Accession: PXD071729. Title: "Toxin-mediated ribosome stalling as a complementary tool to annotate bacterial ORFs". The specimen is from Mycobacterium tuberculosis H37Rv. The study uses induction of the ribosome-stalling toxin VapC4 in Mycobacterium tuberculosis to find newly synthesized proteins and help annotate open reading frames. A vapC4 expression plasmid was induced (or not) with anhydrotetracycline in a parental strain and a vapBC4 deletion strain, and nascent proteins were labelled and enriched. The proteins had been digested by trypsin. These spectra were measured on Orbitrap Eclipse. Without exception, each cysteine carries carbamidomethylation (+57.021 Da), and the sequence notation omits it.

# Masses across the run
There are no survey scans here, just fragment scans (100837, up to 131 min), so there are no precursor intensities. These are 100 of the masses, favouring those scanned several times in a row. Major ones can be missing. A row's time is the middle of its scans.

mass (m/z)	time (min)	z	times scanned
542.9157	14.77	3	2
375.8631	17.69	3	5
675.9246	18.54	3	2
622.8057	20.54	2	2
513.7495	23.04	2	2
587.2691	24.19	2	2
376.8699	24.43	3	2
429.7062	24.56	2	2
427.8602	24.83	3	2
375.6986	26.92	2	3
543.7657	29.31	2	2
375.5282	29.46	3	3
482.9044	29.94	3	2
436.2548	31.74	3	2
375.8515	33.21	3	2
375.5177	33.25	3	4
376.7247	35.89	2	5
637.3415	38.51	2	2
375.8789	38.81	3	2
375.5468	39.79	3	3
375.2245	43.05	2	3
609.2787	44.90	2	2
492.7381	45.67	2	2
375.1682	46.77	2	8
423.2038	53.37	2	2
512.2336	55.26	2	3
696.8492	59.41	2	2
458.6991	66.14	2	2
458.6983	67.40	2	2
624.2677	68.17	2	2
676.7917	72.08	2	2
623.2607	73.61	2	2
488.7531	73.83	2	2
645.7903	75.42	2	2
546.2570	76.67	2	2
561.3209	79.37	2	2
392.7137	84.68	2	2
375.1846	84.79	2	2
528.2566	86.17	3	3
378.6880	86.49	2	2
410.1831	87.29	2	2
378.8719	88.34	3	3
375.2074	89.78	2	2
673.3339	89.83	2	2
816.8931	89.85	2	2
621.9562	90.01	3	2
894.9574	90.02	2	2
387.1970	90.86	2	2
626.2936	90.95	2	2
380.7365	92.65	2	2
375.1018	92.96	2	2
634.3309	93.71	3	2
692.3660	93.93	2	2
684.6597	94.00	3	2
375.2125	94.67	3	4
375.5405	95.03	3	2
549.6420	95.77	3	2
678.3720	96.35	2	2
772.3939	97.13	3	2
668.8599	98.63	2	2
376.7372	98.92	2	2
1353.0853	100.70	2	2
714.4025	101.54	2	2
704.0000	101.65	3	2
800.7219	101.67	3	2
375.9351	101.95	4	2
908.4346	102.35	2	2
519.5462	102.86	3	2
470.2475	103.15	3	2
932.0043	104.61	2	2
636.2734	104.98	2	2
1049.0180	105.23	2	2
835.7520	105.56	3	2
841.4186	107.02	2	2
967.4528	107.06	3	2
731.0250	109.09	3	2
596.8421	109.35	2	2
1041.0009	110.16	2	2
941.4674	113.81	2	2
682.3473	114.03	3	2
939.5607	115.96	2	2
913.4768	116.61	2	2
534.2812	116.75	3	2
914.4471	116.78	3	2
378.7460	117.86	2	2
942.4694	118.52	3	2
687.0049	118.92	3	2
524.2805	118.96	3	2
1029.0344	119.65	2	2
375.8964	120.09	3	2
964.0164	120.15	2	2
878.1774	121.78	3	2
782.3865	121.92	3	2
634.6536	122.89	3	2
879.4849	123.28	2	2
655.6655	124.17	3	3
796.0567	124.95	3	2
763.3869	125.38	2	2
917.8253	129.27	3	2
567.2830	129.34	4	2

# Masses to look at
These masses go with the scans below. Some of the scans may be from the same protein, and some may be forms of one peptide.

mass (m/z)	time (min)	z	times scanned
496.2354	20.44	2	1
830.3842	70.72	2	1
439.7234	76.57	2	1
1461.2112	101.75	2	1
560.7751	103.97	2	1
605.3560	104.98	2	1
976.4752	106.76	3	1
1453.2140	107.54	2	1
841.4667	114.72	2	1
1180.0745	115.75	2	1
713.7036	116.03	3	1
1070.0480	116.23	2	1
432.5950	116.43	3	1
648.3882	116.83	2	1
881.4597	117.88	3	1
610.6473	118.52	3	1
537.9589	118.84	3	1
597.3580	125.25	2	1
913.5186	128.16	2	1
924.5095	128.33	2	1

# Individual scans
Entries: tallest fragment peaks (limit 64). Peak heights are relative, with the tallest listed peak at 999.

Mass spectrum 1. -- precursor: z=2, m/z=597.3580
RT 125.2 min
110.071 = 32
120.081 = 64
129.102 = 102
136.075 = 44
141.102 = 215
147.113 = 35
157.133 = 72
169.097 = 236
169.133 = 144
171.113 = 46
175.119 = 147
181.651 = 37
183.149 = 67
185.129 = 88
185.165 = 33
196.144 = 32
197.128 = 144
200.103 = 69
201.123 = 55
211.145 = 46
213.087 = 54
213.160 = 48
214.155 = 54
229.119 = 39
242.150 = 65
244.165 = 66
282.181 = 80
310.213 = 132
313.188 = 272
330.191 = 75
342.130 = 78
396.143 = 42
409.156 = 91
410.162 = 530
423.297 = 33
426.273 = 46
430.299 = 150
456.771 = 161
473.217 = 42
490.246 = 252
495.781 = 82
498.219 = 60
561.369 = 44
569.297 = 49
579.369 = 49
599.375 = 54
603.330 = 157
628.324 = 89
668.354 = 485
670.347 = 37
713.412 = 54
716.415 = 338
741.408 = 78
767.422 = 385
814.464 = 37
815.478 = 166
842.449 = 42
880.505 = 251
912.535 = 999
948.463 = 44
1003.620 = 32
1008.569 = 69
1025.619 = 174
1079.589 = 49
Assigned peaks:
a2	141.102
b2	169.097
y1	175.119
b3	282.181
LPV internal	310.213
LPVL internal	423.297
y8++	456.771
y4-NH3	473.217
y4	490.246
y5	603.330
y6	716.415
y7	815.478
y8	912.535
y9	1025.619
Peptide call: APLPVLLPSMR [confident, 99%]
Protein: Mycofactocin precursor peptide peptidase (mftE, P9WP59)
Likely co-fragmented peptide: IAQLVAGAFFR (2+, m/z 596.85): b2 185.129, b3 313.188, b4 426.273, y6 668.354, y7 767.422, y8 880.505, y9 1008.569

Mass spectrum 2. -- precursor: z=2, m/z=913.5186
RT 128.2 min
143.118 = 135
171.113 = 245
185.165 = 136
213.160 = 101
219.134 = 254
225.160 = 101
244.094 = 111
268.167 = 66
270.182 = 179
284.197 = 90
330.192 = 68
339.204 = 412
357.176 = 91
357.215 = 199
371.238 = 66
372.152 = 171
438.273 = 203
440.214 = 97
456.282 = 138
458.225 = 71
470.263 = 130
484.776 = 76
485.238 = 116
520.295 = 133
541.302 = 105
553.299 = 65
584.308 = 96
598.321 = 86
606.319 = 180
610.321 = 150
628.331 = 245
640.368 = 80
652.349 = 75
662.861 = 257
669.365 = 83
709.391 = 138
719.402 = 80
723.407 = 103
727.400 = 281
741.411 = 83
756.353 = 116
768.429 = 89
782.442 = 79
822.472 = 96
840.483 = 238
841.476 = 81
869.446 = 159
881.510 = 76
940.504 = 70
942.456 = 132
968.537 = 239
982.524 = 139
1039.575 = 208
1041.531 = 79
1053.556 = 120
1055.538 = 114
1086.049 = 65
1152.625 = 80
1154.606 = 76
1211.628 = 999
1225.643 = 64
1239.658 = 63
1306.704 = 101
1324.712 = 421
Assigned peaks:
a2	143.118
b2	171.113
VI-CO internal	185.165
VI internal	213.160
y2	219.134
AGD internal	244.094
b3	270.182
IAV internal	284.197
b4-H2O	339.204
AGDL internal	357.176
b4	357.215
QAGD internal	372.152
b5-H2O	438.273
b5	456.282
b7-H2O	610.321
b7	628.331
b8-H2O	709.391
b8	727.400
b9-H2O	822.472
b9	840.483
b10	968.537
b11	1039.575
b13	1211.628
b14-H2O	1306.704
b14	1324.712
Peptide call: VAVSVGDVIQAGDLIAVIS [confident, 99%]
Protein: Biotinylated protein TB7.3 (Rv3221c, P9WPQ1)

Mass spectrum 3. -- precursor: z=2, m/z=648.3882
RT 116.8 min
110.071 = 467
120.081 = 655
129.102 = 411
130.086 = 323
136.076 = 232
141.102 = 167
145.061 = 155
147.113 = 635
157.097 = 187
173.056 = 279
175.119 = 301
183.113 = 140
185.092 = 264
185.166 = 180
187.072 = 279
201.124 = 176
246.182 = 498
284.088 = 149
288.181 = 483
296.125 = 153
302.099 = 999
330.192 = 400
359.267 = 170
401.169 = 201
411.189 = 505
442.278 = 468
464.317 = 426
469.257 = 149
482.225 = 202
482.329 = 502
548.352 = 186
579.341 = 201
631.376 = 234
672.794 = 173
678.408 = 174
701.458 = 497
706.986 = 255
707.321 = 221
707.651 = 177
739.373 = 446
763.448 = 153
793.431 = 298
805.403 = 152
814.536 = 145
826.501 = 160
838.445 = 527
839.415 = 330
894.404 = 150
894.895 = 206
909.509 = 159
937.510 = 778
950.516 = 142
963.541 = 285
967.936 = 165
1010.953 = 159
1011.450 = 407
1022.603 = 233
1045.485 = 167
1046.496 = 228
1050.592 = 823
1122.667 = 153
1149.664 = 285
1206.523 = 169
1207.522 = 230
Assigned peaks:
y1-H2O	129.102
y1-NH3	130.086
y1	147.113
y2	246.182
y3	359.267
b9++	469.257
y10++	548.352
b7	739.373
y8	826.501
b8	838.445
b9	937.510
a10	1022.603
b10	1050.592
b11	1149.664
Peptide call: AELRPGDVVLVK [confident, 99%]
Protein: UDP-N-acetylmuramoyl-tripeptide--D-alanyl-D-alanine ligase (murF, P9WJL1)

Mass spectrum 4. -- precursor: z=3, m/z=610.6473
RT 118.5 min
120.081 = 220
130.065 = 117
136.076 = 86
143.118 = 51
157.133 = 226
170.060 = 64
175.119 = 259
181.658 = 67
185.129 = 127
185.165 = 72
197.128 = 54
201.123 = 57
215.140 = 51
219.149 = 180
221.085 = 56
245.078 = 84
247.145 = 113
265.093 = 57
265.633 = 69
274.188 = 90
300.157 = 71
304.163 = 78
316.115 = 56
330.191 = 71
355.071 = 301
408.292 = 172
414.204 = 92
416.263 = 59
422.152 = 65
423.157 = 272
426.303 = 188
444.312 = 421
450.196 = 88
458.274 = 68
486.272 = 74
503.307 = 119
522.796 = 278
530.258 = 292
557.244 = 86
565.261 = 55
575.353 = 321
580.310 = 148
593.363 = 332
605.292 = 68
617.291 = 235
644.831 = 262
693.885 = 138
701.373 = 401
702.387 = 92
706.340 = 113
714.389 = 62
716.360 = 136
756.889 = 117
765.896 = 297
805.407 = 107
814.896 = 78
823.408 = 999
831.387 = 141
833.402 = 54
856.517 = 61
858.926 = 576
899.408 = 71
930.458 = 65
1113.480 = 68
Assigned peaks:
a2	157.133
y1	175.119
b2	185.129
DE internal	245.078
b3	300.157
ADE internal	316.115
y8++	458.274
y4	503.307
y9++	522.796
y10++	580.310
y11++	644.831
y12++	701.373
y6-NH3	714.389
y13-H2O++	756.889
y13++	765.896
y14-NH3++	814.896
y14++	823.408
y15++	858.926
Peptide call: LADELEDEALLDATRR [confident, 99%]
Protein: Antitoxin VapB33 (vapB33, O50456)

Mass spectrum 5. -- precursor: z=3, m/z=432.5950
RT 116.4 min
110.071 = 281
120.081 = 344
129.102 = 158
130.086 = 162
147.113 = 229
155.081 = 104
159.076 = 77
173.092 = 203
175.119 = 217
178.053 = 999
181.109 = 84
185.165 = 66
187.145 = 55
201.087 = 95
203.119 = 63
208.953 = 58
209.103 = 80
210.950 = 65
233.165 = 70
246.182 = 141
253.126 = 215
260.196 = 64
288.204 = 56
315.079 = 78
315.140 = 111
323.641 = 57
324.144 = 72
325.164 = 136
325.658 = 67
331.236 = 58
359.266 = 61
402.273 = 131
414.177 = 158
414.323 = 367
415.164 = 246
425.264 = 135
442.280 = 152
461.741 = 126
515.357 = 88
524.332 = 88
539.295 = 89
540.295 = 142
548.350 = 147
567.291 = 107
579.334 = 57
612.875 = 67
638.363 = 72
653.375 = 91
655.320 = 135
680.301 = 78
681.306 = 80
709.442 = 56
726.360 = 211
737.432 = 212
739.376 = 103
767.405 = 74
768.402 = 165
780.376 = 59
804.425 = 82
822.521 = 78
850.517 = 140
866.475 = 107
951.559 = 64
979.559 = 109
The same neutral mass as scan 3, at another charge and at about the same time. Recurring here: scan 3's b7, y1, y2, y3 and y10++.
Assigned peaks:
y1-H2O	129.102
y1-NH3	130.086
y1	147.113
a2	173.092
b2	201.087
y2	246.182
y3	359.266
y10++	548.350
y11++	612.875
b7	739.376
Peptide call: AELRPGDVVLVK [probable, 90%]
Protein: UDP-N-acetylmuramoyl-tripeptide--D-alanyl-D-alanine ligase (murF, P9WJL1)
Likely co-fragmented peptide: IFDGPDEVHLR (3+, m/z 433.22): y1 175.119, y2 288.204, y3 425.264, y4 524.332, y5 653.375, y6 768.402

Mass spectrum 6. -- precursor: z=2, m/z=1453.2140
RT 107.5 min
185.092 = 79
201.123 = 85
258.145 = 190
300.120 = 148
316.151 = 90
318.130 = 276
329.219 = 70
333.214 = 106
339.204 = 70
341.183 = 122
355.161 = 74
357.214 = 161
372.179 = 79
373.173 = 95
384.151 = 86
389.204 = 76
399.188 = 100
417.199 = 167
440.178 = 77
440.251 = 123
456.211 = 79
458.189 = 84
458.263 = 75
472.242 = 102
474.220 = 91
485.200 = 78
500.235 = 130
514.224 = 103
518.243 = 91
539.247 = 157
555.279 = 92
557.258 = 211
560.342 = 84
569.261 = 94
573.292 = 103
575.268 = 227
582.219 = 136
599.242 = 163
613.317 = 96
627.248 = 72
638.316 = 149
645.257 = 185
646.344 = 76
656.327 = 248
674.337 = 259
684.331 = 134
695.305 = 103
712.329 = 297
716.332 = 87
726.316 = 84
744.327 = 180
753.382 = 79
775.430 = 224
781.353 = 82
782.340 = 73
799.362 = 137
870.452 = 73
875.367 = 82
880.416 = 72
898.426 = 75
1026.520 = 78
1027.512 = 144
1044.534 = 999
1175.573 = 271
Assigned peaks:
b2-H2O	185.092
VT internal	201.123
VTG internal	258.145
b3-H2O	300.120
TDV internal	316.151
b3	318.130
y3	333.214
VTGV internal	357.214
DVTG internal	373.173
PGDN internal	384.151
a4	389.204
b4-H2O	399.188
b4	417.199
PGDNT internal	485.200
b5-H2O	500.235
b5	518.243
b6-H2O	557.258
y5	560.342
b6	575.268
PGDNTN internal	599.242
PEGTEM internal	645.257
a7	646.344
b7-H2O	656.327
b7	674.337
y7	775.430
y10-H2O	1026.520
y10-NH3	1027.512
y10	1044.534
y11	1175.573
Peptide call: TTDVTGVVTLPEGTEMVMPGDNTNISVK [probable, 90%]
Protein: Elongation factor Tu (tuf, P9WNN1)

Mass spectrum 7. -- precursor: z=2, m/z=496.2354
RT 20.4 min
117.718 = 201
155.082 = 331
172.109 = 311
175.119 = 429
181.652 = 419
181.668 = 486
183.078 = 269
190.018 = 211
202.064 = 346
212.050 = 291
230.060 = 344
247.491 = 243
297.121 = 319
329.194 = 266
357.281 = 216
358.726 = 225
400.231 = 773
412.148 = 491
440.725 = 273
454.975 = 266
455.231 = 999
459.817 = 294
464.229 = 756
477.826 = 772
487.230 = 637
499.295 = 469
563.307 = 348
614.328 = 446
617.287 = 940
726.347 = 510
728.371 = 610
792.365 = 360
Assigned peaks:
a2	172.109
y1	175.119
b2-NH3	183.078
b3-NH3	297.121
y3-CH4SO	329.194
y4-CH4SO	400.231
b4-NH3	412.148
y4	464.229
p-H2O++	487.230
y5-CH4SO	499.295
y5	563.307
y6-CH4SO	614.328
y7-CH4SO	728.371
y7	792.365
Peptide call: QANDVAAM(+15.99)R [probable, 85%]
Protein: Possible oxidoreductase (Rv0161, O07406)

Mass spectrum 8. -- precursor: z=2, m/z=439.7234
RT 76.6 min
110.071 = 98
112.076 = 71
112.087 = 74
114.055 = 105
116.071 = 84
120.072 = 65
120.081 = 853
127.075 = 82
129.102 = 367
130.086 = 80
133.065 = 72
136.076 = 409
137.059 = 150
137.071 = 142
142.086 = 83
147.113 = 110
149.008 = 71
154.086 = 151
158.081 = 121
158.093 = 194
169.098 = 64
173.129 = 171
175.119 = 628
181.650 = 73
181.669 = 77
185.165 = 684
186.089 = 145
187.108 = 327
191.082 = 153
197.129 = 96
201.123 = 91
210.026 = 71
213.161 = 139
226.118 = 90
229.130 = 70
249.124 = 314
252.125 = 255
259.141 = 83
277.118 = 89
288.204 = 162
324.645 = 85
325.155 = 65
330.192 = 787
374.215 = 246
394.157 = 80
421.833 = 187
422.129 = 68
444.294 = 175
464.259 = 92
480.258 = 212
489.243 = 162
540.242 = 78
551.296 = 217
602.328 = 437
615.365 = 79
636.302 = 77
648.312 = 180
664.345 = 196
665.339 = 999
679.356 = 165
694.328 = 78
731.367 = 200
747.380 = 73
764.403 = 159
Assigned peaks:
imm. R-NH3	112.087
imm. F	120.081
y1-NH3	158.093
y1	175.119
y2-NH3	229.130
a2	249.124
b2	277.118
y3	374.215
y4	489.243
y5	602.328
y6	731.367
Peptide call: FELDQAR [confident, 99%]
Protein: tRNA pseudouridine synthase B (truB, P9WHP7)
Likely co-fragmented peptide: LVNAGFTR (2+, m/z 439.25): b2 213.161, y4 480.258, y5 551.296, y6 665.339, y7 764.403

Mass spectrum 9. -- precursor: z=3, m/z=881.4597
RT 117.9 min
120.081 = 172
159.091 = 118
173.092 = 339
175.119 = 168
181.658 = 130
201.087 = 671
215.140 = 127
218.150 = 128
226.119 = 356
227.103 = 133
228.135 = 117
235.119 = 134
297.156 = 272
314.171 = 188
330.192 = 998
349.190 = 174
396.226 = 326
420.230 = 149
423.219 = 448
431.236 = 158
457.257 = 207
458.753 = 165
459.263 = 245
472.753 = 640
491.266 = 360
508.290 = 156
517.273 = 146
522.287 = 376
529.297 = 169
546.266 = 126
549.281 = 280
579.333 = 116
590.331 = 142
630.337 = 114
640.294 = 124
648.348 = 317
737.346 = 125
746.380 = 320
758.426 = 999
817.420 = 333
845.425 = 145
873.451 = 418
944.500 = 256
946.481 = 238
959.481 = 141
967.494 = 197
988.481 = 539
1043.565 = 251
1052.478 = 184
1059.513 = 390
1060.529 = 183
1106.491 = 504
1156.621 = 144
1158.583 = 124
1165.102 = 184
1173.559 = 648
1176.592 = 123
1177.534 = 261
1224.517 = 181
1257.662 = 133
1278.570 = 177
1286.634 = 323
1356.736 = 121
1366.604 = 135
Assigned peaks:
a2	173.092
b2	201.087
y2	218.150
GAV internal	228.135
PQA internal	297.156
b3	314.171
y3	349.190
PQAV internal	396.226
y4	420.230
y5	491.266
PHSGAV internal	549.281
y6	590.331
PQAVPH internal	630.337
y8	758.426
y9	873.451
y20++	967.494
y10	988.481
y11	1059.513
b12	1158.583
y24++	1165.102
y12	1173.559
b13	1257.662
y13	1286.634
b14	1356.736
Peptide call: AELPQAVPHSGAVVLNADDPAVAAMAK [confident, 99%]
Protein: UDP-N-acetylmuramoyl-tripeptide--D-alanyl-D-alanine ligase (murF, P9WJL1)
Likely co-fragmented peptide: FRGFDNWEGDAATACEASLDQQR (3+, m/z 882.05): y1 175.119, y3 431.236, y4 546.266, y6 746.380, y7 817.420, y9 1106.491, y10 1177.534, y11 1278.570

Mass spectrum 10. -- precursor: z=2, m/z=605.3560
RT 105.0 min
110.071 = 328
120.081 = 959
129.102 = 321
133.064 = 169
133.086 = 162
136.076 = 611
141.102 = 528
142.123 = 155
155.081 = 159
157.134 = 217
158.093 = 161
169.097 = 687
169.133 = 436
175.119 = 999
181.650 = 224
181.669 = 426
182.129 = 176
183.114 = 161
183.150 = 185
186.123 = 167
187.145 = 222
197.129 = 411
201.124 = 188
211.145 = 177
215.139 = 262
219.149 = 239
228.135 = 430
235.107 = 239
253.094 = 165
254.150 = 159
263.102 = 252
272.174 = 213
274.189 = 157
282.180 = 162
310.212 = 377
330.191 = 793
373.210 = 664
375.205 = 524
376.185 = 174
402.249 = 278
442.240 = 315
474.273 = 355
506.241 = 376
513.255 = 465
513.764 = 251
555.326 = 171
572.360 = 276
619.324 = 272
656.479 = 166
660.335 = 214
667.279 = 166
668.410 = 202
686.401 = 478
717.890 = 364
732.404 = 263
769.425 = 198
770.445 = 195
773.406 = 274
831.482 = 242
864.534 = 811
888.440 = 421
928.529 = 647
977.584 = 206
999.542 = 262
Compared with scan 1, this peptide measures about 16.00 Da heavier. The peaks in common include scan 1's b2, b3 and y1. Moved by the same mass: that scan's y4 to 506.241, y5 to 619.324, y6 to 732.404, y7 to 831.482, y8 to 928.529.
Assigned peaks:
a2	141.102
y1-NH3	158.093
b2	169.097
y1	175.119
b3	282.180
LPV internal	310.212
y4-CH4SO	442.240
y4	506.241
y5-CH4SO	555.326
y5	619.324
y6-CH4SO	668.410
y6	732.404
y7	831.482
y8-CH4SO	864.534
y8	928.529
Peptide call: APLPVLLPSM(+15.99)R [confident, 99%]
Protein: Mycofactocin precursor peptide peptidase (mftE, P9WP59)

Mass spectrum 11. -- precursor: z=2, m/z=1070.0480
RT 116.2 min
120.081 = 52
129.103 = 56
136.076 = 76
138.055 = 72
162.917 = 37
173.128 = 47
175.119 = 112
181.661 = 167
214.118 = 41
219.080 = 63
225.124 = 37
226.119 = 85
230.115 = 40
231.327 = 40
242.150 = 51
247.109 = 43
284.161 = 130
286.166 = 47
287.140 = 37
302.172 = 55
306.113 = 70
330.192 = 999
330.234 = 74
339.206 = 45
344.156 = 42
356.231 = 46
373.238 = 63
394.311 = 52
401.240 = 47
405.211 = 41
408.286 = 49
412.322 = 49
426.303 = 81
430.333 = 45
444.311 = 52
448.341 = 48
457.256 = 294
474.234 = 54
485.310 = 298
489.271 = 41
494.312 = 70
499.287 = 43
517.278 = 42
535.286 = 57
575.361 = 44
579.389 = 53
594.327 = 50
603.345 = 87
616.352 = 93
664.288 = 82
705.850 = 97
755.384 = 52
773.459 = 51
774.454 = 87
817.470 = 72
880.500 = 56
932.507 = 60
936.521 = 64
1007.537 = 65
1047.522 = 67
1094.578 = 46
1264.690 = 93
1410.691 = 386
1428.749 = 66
Assigned peaks:
y1	175.119
AGT internal	230.115
b3-H2O	284.161
b3	302.172
b4	401.240
y3	405.211
y4-H2O	474.234
y12++	705.850
y13++	755.384
y8	932.507
y12	1410.691
Peptide call: TSLVAGTVPEHDDVLLSTER [probable, 90%]
Protein: Possible oxidoreductase (Rv0161, O07406)

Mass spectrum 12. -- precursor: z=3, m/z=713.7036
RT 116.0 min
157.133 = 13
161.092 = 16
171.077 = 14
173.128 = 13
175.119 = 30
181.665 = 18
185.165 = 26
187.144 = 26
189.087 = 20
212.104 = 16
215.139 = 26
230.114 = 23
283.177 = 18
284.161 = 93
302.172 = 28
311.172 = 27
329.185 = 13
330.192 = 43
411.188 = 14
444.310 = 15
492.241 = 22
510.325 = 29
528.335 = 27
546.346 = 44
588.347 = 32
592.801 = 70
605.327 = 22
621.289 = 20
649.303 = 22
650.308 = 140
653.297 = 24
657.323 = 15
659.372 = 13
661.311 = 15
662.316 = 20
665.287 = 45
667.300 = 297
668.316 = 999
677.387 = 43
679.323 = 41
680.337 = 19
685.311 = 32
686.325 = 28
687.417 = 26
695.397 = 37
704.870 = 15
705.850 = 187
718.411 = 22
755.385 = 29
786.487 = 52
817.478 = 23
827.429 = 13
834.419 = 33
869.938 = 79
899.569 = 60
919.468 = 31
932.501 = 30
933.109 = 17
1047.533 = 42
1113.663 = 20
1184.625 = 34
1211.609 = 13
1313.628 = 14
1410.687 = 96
Same neutral mass as scan 11, in a different charge state and at about the same time. Shared peaks include scan 11's b3, y1, y8, y12, y12++ and y13++.
Assigned peaks:
a2	161.092
b2-H2O	171.077
y1	175.119
b2	189.087
AGT-H2O internal	212.104
AGT internal	230.114
b3-H2O	284.161
b3	302.172
VAGT internal	329.185
y4	492.241
y10++	592.801
y5	605.327
y11++	657.323
y12++	705.850
y6	718.411
y13++	755.385
y7	817.478
y15++	834.419
y16++	869.938
y17++	919.468
y8	932.501
y9	1047.533
y11	1313.628
y12	1410.687
Peptide call: TSLVAGTVPEHDDVLLSTER [confident, 99%]
Protein: Possible oxidoreductase (Rv0161, O07406)

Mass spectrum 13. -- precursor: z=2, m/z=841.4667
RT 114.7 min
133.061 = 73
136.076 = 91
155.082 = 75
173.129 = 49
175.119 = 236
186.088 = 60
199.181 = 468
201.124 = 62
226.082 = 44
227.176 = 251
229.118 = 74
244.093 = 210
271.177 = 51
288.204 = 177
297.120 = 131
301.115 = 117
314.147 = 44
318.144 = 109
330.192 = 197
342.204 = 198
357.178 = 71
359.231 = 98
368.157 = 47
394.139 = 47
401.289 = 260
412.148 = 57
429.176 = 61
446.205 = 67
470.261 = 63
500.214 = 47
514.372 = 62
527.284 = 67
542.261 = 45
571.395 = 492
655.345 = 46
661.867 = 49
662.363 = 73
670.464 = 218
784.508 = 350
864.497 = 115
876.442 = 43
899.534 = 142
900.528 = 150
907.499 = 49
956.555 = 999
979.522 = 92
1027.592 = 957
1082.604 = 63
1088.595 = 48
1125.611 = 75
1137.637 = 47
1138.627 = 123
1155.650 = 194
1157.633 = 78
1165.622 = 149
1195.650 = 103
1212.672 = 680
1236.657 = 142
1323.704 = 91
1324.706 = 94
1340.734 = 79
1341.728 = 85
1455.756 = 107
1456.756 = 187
Assigned peaks:
y1	175.119
QG internal	186.088
a2	199.181
LD-CO internal	201.124
b2	227.176
LD internal	229.118
DQ internal	244.093
y2-NH3	271.177
y2	288.204
DQG internal	301.115
QGQ internal	314.147
b3	342.204
LDQ internal	357.178
y3	401.289
DQGQ internal	429.176
b4	470.261
y4	514.372
b5	527.284
y5	571.395
b6	655.345
y13-H2O++	661.867
y13-NH3++	662.363
y6	670.464
y7	784.508
y8	899.534
y9	956.555
y10	1027.592
y11-H2O	1137.637
y11-NH3	1138.627
y11	1155.650
y12-NH3	1195.650
y12	1212.672
y13-NH3	1323.704
y13-NH3 13C	1324.706
y13	1340.734
y13 13C	1341.728
y14	1455.756
y14 13C	1456.756
Peptide call: LLDQGQAGDNVGLLLR [confident, 99%]
Protein: Elongation factor Tu (tuf, P9WNN1)

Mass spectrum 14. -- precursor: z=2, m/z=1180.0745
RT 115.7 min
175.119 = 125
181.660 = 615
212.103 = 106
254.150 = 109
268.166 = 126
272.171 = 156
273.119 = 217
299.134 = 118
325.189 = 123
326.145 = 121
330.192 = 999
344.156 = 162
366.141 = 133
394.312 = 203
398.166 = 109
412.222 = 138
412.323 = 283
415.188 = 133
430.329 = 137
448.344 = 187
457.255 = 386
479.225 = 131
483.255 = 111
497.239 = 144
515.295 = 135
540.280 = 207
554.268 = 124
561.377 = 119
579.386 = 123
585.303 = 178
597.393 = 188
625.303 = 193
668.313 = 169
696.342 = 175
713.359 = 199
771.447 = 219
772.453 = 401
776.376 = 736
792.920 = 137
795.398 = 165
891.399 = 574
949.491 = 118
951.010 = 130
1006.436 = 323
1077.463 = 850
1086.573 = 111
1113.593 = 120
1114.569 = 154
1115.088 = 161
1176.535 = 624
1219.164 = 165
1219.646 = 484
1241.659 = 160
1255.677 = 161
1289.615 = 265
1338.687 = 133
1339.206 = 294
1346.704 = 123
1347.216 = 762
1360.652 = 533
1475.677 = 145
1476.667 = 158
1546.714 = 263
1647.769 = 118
Assigned peaks:
y2	272.171
b3	273.119
b4-H2O	326.145
b4	344.156
b5-NH3	398.166
b5	415.188
y5	515.295
b7	585.303
b9	713.359
y7	776.376
b10-NH3	795.398
y8	891.399
y9	1006.436
y10	1077.463
y11	1176.535
y12	1289.615
y13	1360.652
y14	1475.677
y15	1546.714
Peptide call: ASNAAGLGAVADALVADDTCGSVRP picked at isotope +1 [confident, 99%]
Protein: UDP-N-acetylmuramoyl-tripeptide--D-alanyl-D-alanine ligase (murF, P9WJL1)

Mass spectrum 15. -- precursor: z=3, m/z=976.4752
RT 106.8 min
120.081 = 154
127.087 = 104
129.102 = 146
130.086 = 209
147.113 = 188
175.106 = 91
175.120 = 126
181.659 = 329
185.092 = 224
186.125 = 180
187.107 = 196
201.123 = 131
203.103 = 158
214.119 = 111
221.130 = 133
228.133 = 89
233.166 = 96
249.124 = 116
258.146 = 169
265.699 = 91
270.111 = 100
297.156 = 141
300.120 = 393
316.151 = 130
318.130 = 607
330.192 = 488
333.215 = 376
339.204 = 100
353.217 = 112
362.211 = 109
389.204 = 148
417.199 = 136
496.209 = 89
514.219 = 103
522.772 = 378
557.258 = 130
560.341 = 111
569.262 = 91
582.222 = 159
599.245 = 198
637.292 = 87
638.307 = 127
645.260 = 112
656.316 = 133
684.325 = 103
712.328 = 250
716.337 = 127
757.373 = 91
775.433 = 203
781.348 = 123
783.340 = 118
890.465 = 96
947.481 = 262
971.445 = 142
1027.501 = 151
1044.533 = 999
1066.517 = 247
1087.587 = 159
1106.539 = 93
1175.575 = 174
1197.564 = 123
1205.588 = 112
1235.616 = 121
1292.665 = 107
Against scan 6, the neutral mass is about 21.99 Da heavier. The peaks in common include that scan's b3, b4, y3, y5, y7, y10 and y11.
Assigned peaks:
y1-H2O	129.102
y1-NH3	130.086
y1	147.113
a2	175.106
b2-H2O	185.092
SV internal	187.107
VT internal	201.123
b2	203.103
NI internal	228.133
VTG internal	258.146
PGD internal	270.111
b3-H2O	300.120
TDV internal	316.151
b3	318.130
y3	333.215
a4	389.204
b4	417.199
y10++	522.772
b6-H2O	557.258
y5	560.341
PGDNTN internal	599.245
y7	775.433
y8	890.465
y9	947.481
y10	1044.533
y11	1175.575
y23++	1205.588
b12	1235.616
Peptide call: TTDVTGVVTLPEGTEMVMPGDNTNISVK, carrying a sodium ion in place of a proton (+21.982 Da) at an undetermined site [probable, 90%]
Protein: Elongation factor Tu (tuf, P9WNN1)

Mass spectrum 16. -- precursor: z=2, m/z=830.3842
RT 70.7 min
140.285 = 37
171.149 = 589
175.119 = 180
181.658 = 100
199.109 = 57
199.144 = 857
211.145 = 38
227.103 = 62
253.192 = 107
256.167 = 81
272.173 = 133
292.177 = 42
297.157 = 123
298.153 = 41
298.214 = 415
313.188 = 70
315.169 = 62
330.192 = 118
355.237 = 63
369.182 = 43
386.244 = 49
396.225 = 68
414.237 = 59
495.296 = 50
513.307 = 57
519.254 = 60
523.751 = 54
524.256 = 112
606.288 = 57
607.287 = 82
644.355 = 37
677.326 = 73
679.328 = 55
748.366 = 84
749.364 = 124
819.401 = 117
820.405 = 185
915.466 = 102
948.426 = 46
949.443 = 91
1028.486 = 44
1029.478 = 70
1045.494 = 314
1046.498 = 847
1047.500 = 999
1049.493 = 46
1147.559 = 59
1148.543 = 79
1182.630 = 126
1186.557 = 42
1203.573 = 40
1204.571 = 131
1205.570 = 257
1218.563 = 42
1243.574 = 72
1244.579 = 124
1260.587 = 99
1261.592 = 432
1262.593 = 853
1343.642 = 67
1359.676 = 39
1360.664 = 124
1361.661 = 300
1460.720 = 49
Assigned peaks:
y1	175.119
y6	644.355
y9	915.466
y12	1182.630
Peptide call: MCGEPAVGVDAAAQQR [probable, 90%]
Protein: Possible oxidoreductase (Rv0161, O07406)
Likely co-fragmented peptide: VVVVGGTPEAAASTNER (2+, m/z 828.93): b2 199.144, b3 298.214, y4 519.254, y5 606.288, y6 677.326, y8 819.401, y10 1045.494, y13 1260.587

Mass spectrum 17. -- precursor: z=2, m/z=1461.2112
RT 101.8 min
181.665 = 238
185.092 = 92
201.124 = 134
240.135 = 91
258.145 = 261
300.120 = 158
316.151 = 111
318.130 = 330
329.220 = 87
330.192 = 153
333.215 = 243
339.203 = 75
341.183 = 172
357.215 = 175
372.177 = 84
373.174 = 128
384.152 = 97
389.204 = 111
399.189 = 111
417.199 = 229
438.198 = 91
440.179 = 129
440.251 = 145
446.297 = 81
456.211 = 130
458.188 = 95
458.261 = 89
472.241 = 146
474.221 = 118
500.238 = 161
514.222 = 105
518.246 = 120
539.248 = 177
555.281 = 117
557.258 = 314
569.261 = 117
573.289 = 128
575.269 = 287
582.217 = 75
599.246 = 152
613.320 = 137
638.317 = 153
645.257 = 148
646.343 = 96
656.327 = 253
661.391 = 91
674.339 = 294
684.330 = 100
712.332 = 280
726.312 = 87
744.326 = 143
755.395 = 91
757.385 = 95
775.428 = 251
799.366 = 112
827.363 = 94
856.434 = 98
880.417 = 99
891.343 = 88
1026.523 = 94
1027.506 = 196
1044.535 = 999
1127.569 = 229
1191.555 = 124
Relative to scan 6, this peptide measures about 15.99 Da heavier. Recurring here: scan 6's b3, b4, b5, b6, b7, y3, y7 and y10.
Assigned peaks:
b2-H2O	185.092
VT internal	201.124
VTG-H2O internal	240.135
VTG internal	258.145
b3-H2O	300.120
TDV internal	316.151
b3	318.130
y3	333.215
VTGV internal	357.215
DVTG internal	373.174
PGDN internal	384.152
a4	389.204
b4-H2O	399.189
b4	417.199
y4	446.297
b5-H2O	500.238
b5	518.246
b6-H2O	557.258
b6	575.269
PGDNTN internal	599.246
PEGTEM internal	645.257
a7	646.343
b7-H2O	656.327
y6	661.391
b7	674.339
b8-H2O	755.395
y7	775.428
y10-H2O	1026.523
y10-NH3	1027.506
y10	1044.535
y11-CH4SO	1127.569
Peptide call: TTDVTGVVTLPEGTEMVM(+15.99)PGDNTNISVK [likely, 70%]; TTDVTGVVTLPEGTEM(+15.99)VMPGDNTNISVK [unlikely, 20%]
These differ only in where the modification sits.
Protein: Elongation factor Tu (tuf, P9WNN1)

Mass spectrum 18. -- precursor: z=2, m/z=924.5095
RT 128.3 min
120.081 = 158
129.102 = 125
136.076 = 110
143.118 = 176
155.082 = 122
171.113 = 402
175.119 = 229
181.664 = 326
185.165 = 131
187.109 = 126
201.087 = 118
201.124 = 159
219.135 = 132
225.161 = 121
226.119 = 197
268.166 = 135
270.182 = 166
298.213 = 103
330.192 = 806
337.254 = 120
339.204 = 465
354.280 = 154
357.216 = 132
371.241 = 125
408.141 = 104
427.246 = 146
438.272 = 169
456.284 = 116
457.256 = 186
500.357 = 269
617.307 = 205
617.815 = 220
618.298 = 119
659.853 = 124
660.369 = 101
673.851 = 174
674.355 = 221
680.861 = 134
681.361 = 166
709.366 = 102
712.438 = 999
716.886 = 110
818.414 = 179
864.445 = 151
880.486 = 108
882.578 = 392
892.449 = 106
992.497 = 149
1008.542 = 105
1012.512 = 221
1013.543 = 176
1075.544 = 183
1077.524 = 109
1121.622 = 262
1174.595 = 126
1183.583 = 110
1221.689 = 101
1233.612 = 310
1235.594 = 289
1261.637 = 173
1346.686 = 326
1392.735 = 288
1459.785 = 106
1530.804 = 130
Against scan 2, this peptide measures about 21.98 Da heavier. Recurring here: scan 2's b2, b3, b4, b5 and y2. Moved by the same mass: scan 2's b13 to 1233.612, b14 to 1346.686.
Assigned peaks:
a2	143.118
b2	171.113
y2-H2O	201.124
y2	219.135
b3	270.182
LIA internal	298.213
b4-H2O	339.204
b4	357.216
b5-H2O	438.272
b5	456.284
y9	880.486
y10	1008.542
y11	1121.622
b13	1233.612
b14	1346.686
y14	1392.735
b15	1459.785
b16	1530.804
Peptide call: VAVSVGDVIQAGDLIAVIS + a sodium ion in place of a proton (+21.982 Da) (site open) [probable, 90%]
Protein: Biotinylated protein TB7.3 (Rv3221c, P9WPQ1)

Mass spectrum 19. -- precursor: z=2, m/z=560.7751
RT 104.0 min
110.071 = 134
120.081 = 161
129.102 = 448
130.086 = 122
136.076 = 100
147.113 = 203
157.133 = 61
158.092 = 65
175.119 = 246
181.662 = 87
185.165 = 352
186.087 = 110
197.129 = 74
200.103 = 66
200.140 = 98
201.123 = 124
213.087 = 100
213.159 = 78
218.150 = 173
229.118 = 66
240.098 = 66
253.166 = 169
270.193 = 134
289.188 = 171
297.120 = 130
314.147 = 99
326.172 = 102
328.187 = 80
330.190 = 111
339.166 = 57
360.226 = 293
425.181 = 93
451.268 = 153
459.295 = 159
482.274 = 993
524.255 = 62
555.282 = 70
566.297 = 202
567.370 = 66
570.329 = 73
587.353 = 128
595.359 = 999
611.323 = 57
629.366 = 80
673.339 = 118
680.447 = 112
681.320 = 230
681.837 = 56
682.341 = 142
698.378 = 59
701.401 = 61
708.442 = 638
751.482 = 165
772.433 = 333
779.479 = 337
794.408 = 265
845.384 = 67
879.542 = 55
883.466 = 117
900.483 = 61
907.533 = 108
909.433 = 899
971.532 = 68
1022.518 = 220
Assigned peaks: -
Peptide call: no peptide assigned
Seems to contain ions of: LRPDILAQGQQVAAAK (3+, m/z 560.33): y1 147.113, y2 218.150, b2 270.193, y3 289.188, y4 360.226, y5 459.295, b4 482.274, y6 587.353, b5 595.359, b6 708.442, y8 772.433, b7 779.479, b8 907.533, y10 971.532

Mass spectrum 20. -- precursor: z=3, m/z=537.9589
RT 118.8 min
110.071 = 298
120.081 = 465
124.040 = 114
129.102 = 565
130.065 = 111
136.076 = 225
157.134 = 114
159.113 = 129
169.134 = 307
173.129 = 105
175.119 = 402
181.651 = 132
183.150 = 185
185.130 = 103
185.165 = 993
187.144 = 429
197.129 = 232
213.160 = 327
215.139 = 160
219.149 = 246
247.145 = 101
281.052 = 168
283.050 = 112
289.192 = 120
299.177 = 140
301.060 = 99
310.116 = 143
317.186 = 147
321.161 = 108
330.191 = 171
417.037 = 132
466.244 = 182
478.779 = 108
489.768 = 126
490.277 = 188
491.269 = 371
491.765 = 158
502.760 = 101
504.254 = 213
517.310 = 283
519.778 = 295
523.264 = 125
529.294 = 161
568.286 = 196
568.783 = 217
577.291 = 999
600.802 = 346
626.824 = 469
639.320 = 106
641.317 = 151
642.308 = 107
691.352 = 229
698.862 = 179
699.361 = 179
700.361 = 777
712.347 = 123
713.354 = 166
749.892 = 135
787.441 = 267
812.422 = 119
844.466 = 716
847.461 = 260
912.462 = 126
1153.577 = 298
Assigned peaks:
imm. H	110.071
imm. F	120.081
AL-CO internal	157.134
y1	175.119
AL internal	185.130
a2	185.165
LT-CO internal	187.144
LT-H2O internal	197.129
b2	213.160
LT internal	215.139
VF-CO internal	219.149
VF internal	247.145
N(+0.98)GH internal	310.116
y10++	491.269
y5	517.310
y11++	519.778
b12-NH3++	568.286
y12-NH3++	568.783
y12++	577.291
y13++	626.824
y14-H2O++	691.352
y14++	700.361
y15++	749.892
y8	787.441
y9	844.466
y12	1153.577
Peptide call: LVFVN(+0.98)GHGGNVGALTR [confident, 99%]
Protein: Mycofactocin precursor peptide peptidase (mftE, P9WP59)

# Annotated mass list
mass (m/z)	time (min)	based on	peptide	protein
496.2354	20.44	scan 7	QANDVAAM(+15.99)R	Possible oxidoreductase (O07406)
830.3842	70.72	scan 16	MCGEPAVGVDAAAQQR	Possible oxidoreductase (O07406)
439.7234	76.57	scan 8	FELDQAR	truB
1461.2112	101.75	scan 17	TTDVTGVVTLPEGTEMVM(+15.99)PGDNTNISVK (site uncertain)	tuf
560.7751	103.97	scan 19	unlabelled	-
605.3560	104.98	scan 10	APLPVLLPSM(+15.99)R	mftE
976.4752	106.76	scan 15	TTDVTGVVTLPEGTEMVMPGDNTNISVK + a sodium ion in place of a proton (+21.982 Da) (site open)	tuf
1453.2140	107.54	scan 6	TTDVTGVVTLPEGTEMVMPGDNTNISVK	tuf
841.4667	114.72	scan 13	LLDQGQAGDNVGLLLR	tuf
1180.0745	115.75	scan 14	ASNAAGLGAVADALVADDTCGSVRP picked at isotope +1	murF
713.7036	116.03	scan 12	TSLVAGTVPEHDDVLLSTER	Possible oxidoreductase (O07406)
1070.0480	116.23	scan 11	TSLVAGTVPEHDDVLLSTER	Possible oxidoreductase (O07406)
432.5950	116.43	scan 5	AELRPGDVVLVK	murF
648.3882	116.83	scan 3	AELRPGDVVLVK	murF
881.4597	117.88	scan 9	AELPQAVPHSGAVVLNADDPAVAAMAK	murF
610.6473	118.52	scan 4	LADELEDEALLDATRR	vapB33
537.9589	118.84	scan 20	LVFVN(+0.98)GHGGNVGALTR	mftE
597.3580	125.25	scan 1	APLPVLLPSMR	mftE
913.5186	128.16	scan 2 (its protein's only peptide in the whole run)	VAVSVGDVIQAGDLIAVIS	Rv3221c (rests on one peptide)
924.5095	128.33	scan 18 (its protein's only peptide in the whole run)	VAVSVGDVIQAGDLIAVIS with a sodium ion in place of a proton (+21.982 Da) (unlocalised)	Rv3221c (rests on one peptide)

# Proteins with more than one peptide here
- Scans 1, 10 and 20: 2 peptides of Mycofactocin precursor peptide peptidase (mftE, P9WP59). These scans cover residues 122-137 and 190-200 of its 251 residues.
- Scans 3, 5, 9 and 14: 3 peptides of UDP-N-acetylmuramoyl-tripeptide--D-alanyl-D-alanine ligase (murF, P9WJL1). These scans cover residues 232-258 and 474-510 of its 510 residues.
- Scans 6, 13, 15 and 17: 2 peptides of Elongation factor Tu (tuf, P9WNN1). These scans cover residues 267-282 and 337-364 of its 396 residues.
- Scans 7, 11, 12 and 16: 3 peptides of Possible oxidoreductase (Rv0161, O07406). These scans cover residues 69-88, 294-309 and 422-430 of its 449 residues.